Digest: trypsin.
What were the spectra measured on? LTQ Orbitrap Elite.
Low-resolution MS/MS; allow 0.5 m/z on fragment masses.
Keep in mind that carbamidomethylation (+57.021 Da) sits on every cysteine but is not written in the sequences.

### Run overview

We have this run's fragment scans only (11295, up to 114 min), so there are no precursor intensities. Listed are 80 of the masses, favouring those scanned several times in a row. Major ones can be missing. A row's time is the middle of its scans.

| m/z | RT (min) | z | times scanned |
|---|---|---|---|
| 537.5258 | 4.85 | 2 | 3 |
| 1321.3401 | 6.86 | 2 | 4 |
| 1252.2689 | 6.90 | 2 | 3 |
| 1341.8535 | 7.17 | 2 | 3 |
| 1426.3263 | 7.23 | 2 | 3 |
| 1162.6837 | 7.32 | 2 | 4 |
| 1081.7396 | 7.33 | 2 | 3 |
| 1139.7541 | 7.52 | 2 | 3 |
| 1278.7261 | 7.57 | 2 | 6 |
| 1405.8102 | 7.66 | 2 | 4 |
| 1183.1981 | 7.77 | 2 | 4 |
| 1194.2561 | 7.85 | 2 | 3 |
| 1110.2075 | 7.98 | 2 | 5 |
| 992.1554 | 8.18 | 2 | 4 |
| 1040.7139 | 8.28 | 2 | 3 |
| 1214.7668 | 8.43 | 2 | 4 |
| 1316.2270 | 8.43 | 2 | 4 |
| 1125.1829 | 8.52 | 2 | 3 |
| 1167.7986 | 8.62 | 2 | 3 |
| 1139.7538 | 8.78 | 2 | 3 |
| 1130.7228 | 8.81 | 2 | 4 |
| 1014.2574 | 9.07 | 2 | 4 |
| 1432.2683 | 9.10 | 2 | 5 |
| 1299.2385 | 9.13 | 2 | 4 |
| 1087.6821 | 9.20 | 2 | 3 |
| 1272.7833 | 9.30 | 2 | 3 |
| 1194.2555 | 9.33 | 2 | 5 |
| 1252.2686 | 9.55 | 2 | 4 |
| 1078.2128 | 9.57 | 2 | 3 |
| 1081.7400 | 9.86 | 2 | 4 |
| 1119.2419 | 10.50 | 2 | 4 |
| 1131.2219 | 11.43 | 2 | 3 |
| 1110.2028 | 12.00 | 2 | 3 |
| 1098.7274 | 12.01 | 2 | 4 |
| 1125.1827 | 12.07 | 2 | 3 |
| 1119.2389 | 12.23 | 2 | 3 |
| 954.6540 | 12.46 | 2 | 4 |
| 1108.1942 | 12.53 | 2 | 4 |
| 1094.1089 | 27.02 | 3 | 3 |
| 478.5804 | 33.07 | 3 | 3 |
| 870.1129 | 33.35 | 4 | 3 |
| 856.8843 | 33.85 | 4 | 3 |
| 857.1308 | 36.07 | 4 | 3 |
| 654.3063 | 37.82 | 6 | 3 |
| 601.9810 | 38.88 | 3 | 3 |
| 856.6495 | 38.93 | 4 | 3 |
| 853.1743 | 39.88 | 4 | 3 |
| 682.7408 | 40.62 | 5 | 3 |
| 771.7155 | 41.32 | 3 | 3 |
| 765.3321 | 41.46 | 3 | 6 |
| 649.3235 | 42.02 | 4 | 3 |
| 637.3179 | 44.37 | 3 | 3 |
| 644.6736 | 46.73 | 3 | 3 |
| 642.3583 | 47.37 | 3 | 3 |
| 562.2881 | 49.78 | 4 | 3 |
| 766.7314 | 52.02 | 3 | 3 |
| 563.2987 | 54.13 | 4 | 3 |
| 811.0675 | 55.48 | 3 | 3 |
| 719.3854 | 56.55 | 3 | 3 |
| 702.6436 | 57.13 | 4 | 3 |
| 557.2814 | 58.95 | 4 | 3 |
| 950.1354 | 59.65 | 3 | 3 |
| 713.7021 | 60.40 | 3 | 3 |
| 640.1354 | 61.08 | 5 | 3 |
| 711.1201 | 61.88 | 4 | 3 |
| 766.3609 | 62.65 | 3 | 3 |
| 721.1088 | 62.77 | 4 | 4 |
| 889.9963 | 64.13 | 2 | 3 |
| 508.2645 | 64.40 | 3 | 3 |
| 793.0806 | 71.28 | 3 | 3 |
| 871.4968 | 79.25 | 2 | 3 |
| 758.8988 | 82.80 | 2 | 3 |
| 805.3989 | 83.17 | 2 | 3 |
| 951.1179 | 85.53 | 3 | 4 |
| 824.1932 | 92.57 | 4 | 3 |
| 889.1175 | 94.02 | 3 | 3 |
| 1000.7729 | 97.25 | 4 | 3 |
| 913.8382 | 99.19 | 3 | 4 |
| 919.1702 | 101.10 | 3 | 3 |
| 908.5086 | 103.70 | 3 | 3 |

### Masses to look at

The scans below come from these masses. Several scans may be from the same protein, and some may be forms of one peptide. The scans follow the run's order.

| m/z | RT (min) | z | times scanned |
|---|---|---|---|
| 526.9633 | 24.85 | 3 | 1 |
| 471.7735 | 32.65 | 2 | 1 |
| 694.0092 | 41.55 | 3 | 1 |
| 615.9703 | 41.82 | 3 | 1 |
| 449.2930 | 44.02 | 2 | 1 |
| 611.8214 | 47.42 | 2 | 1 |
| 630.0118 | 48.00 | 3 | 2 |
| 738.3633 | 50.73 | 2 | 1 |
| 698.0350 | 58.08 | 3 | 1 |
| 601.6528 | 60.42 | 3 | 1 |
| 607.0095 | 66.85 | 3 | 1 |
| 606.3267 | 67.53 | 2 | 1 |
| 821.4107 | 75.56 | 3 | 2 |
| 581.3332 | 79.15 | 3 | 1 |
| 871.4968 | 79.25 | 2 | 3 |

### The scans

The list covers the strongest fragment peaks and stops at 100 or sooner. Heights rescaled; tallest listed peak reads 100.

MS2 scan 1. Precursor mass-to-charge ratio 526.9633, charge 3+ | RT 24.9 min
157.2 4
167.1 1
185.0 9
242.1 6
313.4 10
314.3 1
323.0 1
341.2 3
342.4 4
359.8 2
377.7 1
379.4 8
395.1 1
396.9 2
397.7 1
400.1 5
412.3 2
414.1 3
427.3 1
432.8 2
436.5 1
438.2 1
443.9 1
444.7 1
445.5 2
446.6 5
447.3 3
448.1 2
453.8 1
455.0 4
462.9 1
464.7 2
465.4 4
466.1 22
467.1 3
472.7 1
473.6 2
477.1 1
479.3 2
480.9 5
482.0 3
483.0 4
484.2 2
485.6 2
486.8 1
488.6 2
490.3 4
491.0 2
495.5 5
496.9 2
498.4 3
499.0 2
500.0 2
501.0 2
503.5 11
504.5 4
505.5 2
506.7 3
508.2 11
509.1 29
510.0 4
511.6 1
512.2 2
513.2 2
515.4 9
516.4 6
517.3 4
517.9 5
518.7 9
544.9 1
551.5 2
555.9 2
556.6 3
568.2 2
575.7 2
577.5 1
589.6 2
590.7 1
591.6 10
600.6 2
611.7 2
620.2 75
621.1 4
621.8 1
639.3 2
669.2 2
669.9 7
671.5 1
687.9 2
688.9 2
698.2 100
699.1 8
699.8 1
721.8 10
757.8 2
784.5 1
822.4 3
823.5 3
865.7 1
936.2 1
Possible identities:
1. ALGVGASHELKAQAAR - secure
Identified fragments: 185.0 b2 | 242.1 b3 | 341.2 b4 | 503.5 y15+++ or y9-H2O++ | 512.2 y9++ | 555.9 y10++ | 591.6 y11++ | 620.2 y12++ | 698.2 y14++ | 822.4 b9

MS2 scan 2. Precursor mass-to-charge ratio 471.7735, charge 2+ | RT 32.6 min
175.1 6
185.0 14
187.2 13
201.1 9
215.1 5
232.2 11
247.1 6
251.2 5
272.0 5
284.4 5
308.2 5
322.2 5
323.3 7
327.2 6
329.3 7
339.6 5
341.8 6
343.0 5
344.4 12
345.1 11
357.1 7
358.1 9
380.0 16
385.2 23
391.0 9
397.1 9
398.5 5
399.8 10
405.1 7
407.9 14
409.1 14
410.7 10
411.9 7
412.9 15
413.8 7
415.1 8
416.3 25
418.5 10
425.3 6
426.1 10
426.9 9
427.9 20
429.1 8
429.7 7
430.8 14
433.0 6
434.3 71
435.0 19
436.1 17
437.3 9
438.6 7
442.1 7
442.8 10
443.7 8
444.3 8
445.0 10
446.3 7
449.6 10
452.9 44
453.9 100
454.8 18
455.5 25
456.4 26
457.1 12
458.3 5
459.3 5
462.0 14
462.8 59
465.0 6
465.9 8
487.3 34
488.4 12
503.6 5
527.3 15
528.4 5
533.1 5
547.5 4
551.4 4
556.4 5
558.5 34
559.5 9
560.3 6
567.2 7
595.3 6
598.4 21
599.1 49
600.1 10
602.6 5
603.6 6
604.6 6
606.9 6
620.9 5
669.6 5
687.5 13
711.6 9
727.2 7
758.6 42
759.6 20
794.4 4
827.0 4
Possible identities:
1. LAAEAAALRG - secure
Identified fragments: 185.0 b2 | 215.1 y2-NH3 | 232.2 y2 | 344.4 y7++ | 380.0 y8++ | 385.2 b4 | 416.3 y4 | 434.3 b9++ | 456.4 b5 | 462.8 prec-H2O++ | 487.3 y5 | 488.4 y5 isotope | 527.3 b6 | 528.4 b6 isotope | 558.5 y6 | 559.5 y6 isotope | 598.4 b7 | 687.5 y7 | 711.6 b8 | 758.6 y8 | 759.6 y8 isotope

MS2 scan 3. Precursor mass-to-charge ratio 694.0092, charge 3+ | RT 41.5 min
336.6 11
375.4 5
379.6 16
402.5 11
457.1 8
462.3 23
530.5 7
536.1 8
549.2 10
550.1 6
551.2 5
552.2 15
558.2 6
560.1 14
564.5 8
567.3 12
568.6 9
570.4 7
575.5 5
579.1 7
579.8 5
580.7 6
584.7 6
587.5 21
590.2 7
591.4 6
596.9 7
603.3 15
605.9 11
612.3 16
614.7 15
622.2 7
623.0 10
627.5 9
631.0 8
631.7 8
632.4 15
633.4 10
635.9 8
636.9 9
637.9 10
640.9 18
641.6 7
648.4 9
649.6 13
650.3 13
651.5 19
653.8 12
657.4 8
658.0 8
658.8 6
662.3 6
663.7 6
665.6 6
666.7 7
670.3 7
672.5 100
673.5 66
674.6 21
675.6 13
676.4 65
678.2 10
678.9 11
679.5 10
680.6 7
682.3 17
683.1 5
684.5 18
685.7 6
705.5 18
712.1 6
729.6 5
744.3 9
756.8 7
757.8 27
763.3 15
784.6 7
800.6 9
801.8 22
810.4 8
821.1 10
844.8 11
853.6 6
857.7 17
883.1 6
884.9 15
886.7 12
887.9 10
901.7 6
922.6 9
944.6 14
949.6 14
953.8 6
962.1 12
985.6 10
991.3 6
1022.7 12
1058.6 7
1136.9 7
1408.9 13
Possible identities:
1. SADARFDGTTNSGQPLSLSR - secure
Identified fragments: 375.4 y3 | 462.3 y4 | 575.5 y5 | 603.3 y17+++ or b12-H2O++ | 612.3 b12++ | 631.0 y12++ | 640.9 b13++ | 648.4 b6 | 672.5 y6 | 763.3 b7 | 800.6 y7 | 853.6 b17++ | 857.7 y8 | 944.6 y9 | 953.8 b19++ | 1058.6 y10

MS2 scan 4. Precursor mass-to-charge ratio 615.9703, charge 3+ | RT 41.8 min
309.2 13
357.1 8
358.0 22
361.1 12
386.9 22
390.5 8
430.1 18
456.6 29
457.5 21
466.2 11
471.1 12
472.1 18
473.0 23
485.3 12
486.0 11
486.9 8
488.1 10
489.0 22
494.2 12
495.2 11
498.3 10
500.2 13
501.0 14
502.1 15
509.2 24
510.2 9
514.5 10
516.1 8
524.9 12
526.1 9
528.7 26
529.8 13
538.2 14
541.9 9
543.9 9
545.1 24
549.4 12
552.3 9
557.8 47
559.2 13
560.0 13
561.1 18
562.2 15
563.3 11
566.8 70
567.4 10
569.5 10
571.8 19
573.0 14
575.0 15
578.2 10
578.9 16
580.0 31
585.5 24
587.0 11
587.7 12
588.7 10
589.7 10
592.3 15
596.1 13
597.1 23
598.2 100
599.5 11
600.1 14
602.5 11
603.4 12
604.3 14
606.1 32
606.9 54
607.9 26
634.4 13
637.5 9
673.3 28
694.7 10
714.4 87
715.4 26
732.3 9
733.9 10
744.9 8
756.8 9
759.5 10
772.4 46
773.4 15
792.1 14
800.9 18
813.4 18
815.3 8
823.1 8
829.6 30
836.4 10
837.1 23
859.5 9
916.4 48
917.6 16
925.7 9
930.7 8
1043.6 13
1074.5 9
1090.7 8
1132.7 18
Possible identities:
1. NRDSSLVSASDPEELAR - secure
Identified fragments: 557.8 b11-H2O++ | 566.8 b11++ | 673.3 b6 | 714.4 y6 | 715.4 y6 isotope | 772.4 b7 | 773.4 b7 isotope | 800.9 b15++ | 829.6 y7 | 836.4 b16++ | 916.4 y8 | 917.6 y8 isotope | 1074.5 y10

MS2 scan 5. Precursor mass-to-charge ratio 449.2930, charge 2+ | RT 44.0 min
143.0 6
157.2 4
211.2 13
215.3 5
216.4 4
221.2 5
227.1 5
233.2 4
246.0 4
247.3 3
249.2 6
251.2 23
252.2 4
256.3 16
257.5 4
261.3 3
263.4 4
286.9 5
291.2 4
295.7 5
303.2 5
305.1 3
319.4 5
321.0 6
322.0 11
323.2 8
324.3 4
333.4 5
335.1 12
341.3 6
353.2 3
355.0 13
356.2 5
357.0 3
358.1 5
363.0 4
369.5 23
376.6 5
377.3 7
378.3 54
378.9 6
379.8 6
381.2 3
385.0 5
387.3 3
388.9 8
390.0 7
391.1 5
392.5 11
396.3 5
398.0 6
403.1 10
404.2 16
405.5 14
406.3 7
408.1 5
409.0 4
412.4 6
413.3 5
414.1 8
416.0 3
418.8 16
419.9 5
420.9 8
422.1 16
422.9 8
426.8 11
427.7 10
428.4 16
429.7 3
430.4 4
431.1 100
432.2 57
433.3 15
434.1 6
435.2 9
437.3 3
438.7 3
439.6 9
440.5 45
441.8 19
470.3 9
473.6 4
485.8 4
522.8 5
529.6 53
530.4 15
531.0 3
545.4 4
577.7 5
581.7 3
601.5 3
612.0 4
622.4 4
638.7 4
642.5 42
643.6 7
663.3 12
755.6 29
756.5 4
Possible identities:
1. AALLTPIAK - probable
Identified fragments: 256.3 b3 | 322.0 y6++ | 369.5 b4 or y7-H2O++ | 378.3 y7++ | 414.1 y8++ | 428.4 y4 | 440.5 prec-H2O++ | 470.3 b5 | 529.6 y5 | 642.5 y6 | 643.6 y6 isotope | 755.6 y7 | 756.5 y7 isotope

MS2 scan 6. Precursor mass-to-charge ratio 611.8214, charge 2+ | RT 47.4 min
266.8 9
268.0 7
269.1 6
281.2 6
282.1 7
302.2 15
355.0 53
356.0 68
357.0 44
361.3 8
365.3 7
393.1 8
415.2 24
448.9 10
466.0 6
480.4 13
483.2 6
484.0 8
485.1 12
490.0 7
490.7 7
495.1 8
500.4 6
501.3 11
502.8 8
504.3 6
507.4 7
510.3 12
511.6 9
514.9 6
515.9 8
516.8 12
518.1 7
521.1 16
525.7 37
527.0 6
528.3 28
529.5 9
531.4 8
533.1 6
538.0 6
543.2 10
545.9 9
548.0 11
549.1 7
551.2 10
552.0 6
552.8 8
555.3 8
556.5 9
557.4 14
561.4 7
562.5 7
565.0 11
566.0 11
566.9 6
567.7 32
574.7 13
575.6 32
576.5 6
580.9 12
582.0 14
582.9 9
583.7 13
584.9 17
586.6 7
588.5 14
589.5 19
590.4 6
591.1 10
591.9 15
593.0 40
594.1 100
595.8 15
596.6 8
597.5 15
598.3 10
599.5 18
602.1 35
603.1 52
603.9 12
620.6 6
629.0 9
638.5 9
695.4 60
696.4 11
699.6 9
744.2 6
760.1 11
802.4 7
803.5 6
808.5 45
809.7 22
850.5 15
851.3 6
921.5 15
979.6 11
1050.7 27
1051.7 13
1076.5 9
Possible identities:
1. TAELIQSDFAK - secure
Identified fragments: 302.2 b3 | 365.3 y3 | 415.2 b4 | 480.4 y4 | 500.4 a5 | 510.3 b5-H2O | 525.7 y9++ | 528.3 b5 | 529.5 b5 isotope | 561.4 y10++ | 603.1 prec-H2O++ | 695.4 y6 | 696.4 y6 isotope | 808.5 y7 | 809.7 y7 isotope | 921.5 y8 | 1050.7 y9 | 1051.7 y9 isotope | 1076.5 b10

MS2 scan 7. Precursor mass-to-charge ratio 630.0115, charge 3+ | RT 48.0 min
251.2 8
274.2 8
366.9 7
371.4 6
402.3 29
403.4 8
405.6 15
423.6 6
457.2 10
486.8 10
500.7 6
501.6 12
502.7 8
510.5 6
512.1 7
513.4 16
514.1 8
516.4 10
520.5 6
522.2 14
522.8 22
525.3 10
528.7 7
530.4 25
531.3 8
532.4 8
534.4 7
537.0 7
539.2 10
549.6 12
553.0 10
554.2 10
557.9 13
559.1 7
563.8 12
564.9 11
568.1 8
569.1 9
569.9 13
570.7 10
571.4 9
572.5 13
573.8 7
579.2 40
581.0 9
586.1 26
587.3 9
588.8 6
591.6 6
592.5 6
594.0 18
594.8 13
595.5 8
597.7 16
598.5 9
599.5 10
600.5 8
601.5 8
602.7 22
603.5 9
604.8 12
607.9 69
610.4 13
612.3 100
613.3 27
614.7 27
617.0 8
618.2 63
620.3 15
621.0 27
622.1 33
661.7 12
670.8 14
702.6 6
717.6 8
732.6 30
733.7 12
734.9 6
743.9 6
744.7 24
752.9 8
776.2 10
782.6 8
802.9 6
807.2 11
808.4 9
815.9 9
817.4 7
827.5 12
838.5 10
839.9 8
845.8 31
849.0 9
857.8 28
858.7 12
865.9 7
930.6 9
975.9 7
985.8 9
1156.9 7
Possible identities:
1. SAVDKAQETLLTTQGAVR - secure
Identified fragments: 274.2 y2 | 366.9 y7++ | 402.3 y4 | 403.4 y4 isotope | 423.6 y8++ | 501.6 b5 | 513.4 y5-NH3 or b10-H2O++ | 530.4 y5 or y10++ | 572.5 b6 | 579.2 b11++ | 732.6 y7 | 733.7 y7 isotope | 743.9 b14++ | 845.8 y8 | 857.8 b17++ | 865.9 y16++ | 930.6 b9 | 1156.9 b11

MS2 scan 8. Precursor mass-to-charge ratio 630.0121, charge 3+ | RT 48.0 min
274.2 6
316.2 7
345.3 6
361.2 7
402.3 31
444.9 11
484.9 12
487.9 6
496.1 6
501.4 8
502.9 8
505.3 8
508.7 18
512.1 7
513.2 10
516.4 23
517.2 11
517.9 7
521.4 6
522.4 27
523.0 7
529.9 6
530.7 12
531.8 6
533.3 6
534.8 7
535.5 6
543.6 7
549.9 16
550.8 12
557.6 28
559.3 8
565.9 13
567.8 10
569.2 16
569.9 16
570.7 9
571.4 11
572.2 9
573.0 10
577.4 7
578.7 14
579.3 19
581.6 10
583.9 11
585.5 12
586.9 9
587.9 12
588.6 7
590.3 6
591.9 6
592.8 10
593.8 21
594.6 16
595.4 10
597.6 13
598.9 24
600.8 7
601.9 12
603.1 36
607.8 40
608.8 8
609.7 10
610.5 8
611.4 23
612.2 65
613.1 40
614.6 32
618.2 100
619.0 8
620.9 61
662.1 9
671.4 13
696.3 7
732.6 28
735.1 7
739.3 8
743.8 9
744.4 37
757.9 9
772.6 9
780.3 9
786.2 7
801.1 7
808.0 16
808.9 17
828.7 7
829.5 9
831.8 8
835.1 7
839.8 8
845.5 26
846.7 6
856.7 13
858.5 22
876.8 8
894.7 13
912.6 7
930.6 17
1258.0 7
The same precursor as scan 7 and at about the same time. Shared peaks include that scan's b5, b9, y2, y4, y7 and y8.
Possible identities:
1. SAVDKAQETLLTTQGAVR - secure
Identified fragments: 274.2 y2 | 316.2 y6++ | 345.3 y3 | 402.3 y4 | 501.4 b5 | 522.4 b10++ | 530.7 y10++ | 732.6 y7 | 772.6 b15++ | 808.0 b16++ | 829.5 b8 | 845.5 y8 | 846.7 y8 isotope | 912.6 b9-H2O | 930.6 b9

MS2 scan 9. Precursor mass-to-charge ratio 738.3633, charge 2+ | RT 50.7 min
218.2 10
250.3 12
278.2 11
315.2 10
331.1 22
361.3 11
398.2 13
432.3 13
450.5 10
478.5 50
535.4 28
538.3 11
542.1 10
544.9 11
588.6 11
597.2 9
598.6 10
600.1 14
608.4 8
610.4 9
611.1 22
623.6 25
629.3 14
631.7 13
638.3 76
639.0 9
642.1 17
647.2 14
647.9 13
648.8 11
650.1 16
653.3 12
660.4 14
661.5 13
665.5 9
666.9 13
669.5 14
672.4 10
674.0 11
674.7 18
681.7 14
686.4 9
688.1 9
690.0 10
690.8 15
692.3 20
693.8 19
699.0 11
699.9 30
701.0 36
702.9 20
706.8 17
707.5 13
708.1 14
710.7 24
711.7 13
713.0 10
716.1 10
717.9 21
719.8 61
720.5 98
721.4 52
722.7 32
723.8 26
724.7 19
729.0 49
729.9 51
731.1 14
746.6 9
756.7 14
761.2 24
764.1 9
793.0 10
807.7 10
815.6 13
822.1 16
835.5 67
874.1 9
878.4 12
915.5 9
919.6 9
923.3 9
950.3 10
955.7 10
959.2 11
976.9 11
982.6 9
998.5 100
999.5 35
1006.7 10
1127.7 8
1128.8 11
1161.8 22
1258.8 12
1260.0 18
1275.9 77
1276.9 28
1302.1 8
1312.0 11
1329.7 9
Possible identities:
1. TVNYYDGQGFIAK - secure
Identified fragments: 218.2 y2 | 315.2 b3 | 478.5 y4 or b4 | 535.4 y5 | 638.3 y11++ | 688.1 y12++ | 720.5 y7 | 721.4 y7 isotope | 729.0 prec-H2O++ | 835.5 y8 | 998.5 y9 or b9 | 1161.8 y10 | 1275.9 y11 | 1276.9 y11 isotope | 1329.7 b12

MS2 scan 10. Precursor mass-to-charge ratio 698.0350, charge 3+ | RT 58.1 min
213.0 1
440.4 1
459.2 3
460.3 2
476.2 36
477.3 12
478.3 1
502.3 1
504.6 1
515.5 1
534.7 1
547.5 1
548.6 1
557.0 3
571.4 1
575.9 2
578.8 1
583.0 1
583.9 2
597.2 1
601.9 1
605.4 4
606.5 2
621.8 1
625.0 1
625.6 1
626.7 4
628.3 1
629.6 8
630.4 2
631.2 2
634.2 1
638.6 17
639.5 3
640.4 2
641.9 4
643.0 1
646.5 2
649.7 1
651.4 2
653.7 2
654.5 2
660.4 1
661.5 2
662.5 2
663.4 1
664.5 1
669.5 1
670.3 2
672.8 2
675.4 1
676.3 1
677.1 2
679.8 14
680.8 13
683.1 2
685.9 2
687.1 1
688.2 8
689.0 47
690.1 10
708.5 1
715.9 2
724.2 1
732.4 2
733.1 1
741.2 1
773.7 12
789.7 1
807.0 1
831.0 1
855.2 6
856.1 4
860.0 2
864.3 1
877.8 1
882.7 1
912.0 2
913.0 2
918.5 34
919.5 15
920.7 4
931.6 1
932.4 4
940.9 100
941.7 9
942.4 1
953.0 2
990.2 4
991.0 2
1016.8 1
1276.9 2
Possible identities:
1. LVGNYGEVFDRNVGAGSPLK - secure
Identified fragments: 629.6 y7 | 630.4 y7 isotope | 683.1 b12++ | 773.7 y15++ | 855.2 y16++ | 912.0 y17++ | 940.9 y18++ | 990.2 y19++

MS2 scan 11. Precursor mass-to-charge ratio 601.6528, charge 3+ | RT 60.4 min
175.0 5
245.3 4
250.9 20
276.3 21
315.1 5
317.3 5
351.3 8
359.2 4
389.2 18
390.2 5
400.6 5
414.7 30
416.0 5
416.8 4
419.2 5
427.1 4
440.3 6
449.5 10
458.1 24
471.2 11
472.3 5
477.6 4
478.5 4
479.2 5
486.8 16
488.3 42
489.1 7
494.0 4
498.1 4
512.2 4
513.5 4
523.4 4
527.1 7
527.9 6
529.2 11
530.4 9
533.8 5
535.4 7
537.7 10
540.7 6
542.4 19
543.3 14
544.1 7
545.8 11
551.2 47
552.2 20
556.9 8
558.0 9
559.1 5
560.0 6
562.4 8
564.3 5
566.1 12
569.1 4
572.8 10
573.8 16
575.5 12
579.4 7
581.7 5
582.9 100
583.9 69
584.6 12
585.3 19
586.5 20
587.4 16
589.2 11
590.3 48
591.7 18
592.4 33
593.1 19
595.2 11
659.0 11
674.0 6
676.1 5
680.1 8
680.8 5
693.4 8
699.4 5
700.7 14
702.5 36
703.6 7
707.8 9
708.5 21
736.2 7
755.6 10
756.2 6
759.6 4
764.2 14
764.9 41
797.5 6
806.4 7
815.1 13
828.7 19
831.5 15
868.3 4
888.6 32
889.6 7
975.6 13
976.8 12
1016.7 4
Possible identities:
1. DRFPALQSGEVDVLTR - secure
Identified fragments: 276.3 y2 | 389.2 y3 | 390.2 y3 isotope | 414.7 b7++ | 419.2 b3 | 486.8 b9++ | 488.3 y9++ or y4 | 542.4 b10-H2O++ | 551.2 b10++ | 585.3 y5-H2O | 702.5 y6 | 703.6 y6 isotope | 707.8 b13++ | 755.6 b14-H2O++ | 764.9 b14++ | 815.1 b15++ | 831.5 y7 | 888.6 y8 | 889.6 y8 isotope | 975.6 y9

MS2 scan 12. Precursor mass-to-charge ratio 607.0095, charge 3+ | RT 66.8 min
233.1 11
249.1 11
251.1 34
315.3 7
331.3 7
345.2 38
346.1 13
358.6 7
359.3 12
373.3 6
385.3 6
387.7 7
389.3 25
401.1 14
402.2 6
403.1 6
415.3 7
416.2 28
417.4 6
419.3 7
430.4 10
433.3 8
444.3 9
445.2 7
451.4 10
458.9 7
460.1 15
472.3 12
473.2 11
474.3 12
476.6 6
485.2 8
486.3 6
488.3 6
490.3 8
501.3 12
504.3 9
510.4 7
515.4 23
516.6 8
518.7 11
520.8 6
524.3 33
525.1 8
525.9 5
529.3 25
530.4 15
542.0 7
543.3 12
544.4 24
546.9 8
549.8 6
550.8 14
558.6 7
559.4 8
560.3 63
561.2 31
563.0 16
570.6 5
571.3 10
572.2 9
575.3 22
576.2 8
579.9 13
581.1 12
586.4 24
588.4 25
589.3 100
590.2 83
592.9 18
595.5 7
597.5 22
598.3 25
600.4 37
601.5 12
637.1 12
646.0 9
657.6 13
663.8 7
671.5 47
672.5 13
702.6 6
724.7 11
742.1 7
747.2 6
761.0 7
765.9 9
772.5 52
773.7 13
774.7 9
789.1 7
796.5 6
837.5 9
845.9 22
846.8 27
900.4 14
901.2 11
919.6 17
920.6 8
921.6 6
Possible identities:
1. KGDTALADKFTAAIAGIR - secure
Identified fragments: 345.2 y3 | 416.2 y4 | 417.4 y4 isotope | 524.3 y10++ or b10++ | 529.3 y5 | 586.4 b6 | 600.4 y6 | 601.5 y6 isotope | 646.0 b13++ | 671.5 y7 | 672.5 y7 isotope | 702.6 b14++ | 772.5 y8 or b8 | 900.4 b9 | 919.6 y9 | 920.6 y9 isotope

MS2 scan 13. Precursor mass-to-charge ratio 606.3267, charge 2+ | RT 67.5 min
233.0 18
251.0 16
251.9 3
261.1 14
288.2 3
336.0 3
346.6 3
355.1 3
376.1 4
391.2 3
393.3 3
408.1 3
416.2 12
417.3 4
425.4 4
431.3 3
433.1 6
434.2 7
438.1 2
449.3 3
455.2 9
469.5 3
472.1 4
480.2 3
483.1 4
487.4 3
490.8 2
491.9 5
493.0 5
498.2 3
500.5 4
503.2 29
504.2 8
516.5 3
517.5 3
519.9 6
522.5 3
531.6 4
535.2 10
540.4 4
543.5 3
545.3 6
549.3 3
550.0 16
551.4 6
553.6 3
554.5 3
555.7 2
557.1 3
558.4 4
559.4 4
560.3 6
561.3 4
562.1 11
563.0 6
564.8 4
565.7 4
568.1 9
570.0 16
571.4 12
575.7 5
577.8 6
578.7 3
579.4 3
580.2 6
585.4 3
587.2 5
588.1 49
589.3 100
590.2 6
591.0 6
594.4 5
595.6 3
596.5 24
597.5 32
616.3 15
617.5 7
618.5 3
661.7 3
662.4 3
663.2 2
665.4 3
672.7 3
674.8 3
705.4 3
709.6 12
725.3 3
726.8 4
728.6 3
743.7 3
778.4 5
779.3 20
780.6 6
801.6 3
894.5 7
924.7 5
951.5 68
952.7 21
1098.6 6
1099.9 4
Possible identities:
1. IFGDYLSGALR - secure
Identified fragments: 233.0 a2 | 261.1 b2 | 288.2 y2 | 416.2 y4 | 417.3 y4 isotope | 433.1 b4 | 503.2 y5 | 504.2 y5 isotope | 550.0 y10++ | 596.5 b5 | 597.5 prec-H2O++ | 616.3 y6 | 779.3 y7 | 894.5 y8 | 951.5 y9 | 1098.6 y10

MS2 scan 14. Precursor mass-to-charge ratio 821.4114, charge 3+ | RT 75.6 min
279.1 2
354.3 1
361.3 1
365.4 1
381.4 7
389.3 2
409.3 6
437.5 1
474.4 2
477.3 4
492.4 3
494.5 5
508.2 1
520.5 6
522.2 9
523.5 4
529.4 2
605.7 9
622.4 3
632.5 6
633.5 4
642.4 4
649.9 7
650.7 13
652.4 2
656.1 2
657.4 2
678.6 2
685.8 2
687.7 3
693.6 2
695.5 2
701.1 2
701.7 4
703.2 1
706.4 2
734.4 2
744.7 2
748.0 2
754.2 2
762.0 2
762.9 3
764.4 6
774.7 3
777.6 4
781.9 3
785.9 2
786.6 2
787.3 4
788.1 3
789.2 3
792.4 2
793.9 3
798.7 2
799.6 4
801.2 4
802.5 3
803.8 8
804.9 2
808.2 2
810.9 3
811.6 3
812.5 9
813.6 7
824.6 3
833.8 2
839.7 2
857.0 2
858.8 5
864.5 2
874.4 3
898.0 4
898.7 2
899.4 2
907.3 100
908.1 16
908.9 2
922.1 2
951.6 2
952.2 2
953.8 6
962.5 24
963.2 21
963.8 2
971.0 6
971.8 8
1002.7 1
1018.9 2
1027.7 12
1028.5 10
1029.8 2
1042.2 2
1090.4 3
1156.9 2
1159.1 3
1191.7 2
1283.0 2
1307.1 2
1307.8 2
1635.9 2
Possible identities:
1. GFGFIQPDNGGTDVFVHISAVER - secure
Identified fragments: 409.3 b4 | 474.4 y4 | 522.2 b5 | 657.4 y6-NH3 | 801.2 y15++ | 811.6 y7 | 907.3 y17++ | 971.0 y18++ | 1027.7 y19++ | 1090.4 b11 | 1191.7 b12

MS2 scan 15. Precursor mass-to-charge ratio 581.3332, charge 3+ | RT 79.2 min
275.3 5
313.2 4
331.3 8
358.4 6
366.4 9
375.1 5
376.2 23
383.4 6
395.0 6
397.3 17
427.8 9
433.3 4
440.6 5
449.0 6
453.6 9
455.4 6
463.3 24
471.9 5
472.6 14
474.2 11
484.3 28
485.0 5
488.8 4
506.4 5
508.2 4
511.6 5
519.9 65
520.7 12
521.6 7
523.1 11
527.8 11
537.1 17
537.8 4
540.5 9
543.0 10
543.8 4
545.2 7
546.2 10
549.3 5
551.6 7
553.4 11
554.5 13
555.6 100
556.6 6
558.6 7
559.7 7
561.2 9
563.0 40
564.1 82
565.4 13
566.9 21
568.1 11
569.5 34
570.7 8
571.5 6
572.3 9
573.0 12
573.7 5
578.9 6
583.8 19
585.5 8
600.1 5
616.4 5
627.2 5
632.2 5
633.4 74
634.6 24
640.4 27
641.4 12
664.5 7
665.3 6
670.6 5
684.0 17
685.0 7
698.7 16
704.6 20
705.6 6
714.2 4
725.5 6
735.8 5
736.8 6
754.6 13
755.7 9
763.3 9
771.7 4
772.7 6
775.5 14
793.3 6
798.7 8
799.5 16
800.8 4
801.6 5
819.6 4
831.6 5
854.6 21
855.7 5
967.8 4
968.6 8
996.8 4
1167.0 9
Possible identities:
1. ASNQAILGVLAAGLSTGAK - secure
Identified fragments: 275.3 y3 | 358.4 y4-H2O | 376.2 y4 | 427.8 b9++ | 463.3 y5 | 484.3 b10++ | 519.9 b11++ | 523.1 y12++ | 555.6 b12++ | 585.5 b6 | 633.4 y7 | 640.4 b14++ | 684.0 b15++ | 704.6 y8 | 705.6 y8 isotope | 763.3 b17++ | 775.5 y9 | 854.6 b9 | 855.7 b9 isotope | 967.8 b10

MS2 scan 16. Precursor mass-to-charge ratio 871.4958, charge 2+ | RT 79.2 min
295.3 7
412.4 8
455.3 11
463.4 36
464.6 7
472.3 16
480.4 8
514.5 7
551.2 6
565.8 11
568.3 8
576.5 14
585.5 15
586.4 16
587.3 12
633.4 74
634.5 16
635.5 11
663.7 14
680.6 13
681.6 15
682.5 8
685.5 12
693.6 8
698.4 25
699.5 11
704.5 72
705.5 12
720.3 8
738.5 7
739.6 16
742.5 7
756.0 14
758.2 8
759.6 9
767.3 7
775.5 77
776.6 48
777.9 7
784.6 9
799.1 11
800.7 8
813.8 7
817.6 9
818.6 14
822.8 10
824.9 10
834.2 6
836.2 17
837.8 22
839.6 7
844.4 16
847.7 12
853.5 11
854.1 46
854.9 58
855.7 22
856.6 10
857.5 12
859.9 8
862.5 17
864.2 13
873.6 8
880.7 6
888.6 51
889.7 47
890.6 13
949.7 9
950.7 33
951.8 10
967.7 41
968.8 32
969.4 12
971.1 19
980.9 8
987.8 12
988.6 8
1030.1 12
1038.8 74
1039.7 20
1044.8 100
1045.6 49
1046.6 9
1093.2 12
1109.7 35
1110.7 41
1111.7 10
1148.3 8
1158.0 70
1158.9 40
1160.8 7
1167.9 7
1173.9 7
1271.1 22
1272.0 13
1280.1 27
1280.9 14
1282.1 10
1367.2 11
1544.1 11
Same neutral mass as scan 15, at another charge and at about the same time. The peaks in common include scan 15's b6, b9, b10, y5, y7, y8 and y9.
Possible identities:
1. ASNQAILGVLAAGLSTGAK - secure
Identified fragments: 455.3 b5-NH3 | 463.4 y5 | 472.3 b5 | 568.3 b6-NH3 | 576.5 y6 | 585.5 b6 | 633.4 y7 | 634.5 y7 isotope | 680.6 b7-H2O | 681.6 b7-NH3 | 682.5 b7-NH3 isotope | 698.4 b7 | 699.5 b7 isotope | 704.5 y8 | 705.5 y8 isotope | 738.5 b8-NH3 | 775.5 y9 | 776.6 y9 isotope | 836.2 y18++ | 854.9 b9 | 855.7 b9 isotope | 862.5 prec-H2O++ | 888.6 y10 | 949.7 b10-H2O | 950.7 b10-NH3 | 951.8 b10-NH3 isotope | 967.7 b10 | 987.8 y11 | 1038.8 b11 | 1039.7 b11 isotope | 1044.8 y12 | 1045.6 y12 isotope | 1109.7 b12 | 1158.0 y13 | 1158.9 y13 isotope | 1271.1 y14 | 1272.0 y14 isotope

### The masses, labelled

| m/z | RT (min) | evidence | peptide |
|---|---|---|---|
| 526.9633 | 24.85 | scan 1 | ALGVGASHELKAQAAR |
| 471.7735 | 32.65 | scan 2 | LAAEAAALRG |
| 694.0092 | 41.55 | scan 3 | SADARFDGTTNSGQPLSLSR |
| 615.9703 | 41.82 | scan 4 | NRDSSLVSASDPEELAR |
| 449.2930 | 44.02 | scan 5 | AALLTPIAK |
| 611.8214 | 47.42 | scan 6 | TAELIQSDFAK |
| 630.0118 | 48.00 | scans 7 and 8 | SAVDKAQETLLTTQGAVR |
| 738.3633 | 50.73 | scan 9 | TVNYYDGQGFIAK |
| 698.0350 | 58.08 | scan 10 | LVGNYGEVFDRNVGAGSPLK |
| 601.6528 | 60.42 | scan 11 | DRFPALQSGEVDVLTR |
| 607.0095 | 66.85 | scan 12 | KGDTALADKFTAAIAGIR |
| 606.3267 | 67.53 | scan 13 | IFGDYLSGALR |
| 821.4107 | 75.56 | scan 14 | GFGFIQPDNGGTDVFVHISAVER |
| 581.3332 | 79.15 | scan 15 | ASNQAILGVLAAGLSTGAK |
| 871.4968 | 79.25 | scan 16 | ASNQAILGVLAAGLSTGAK |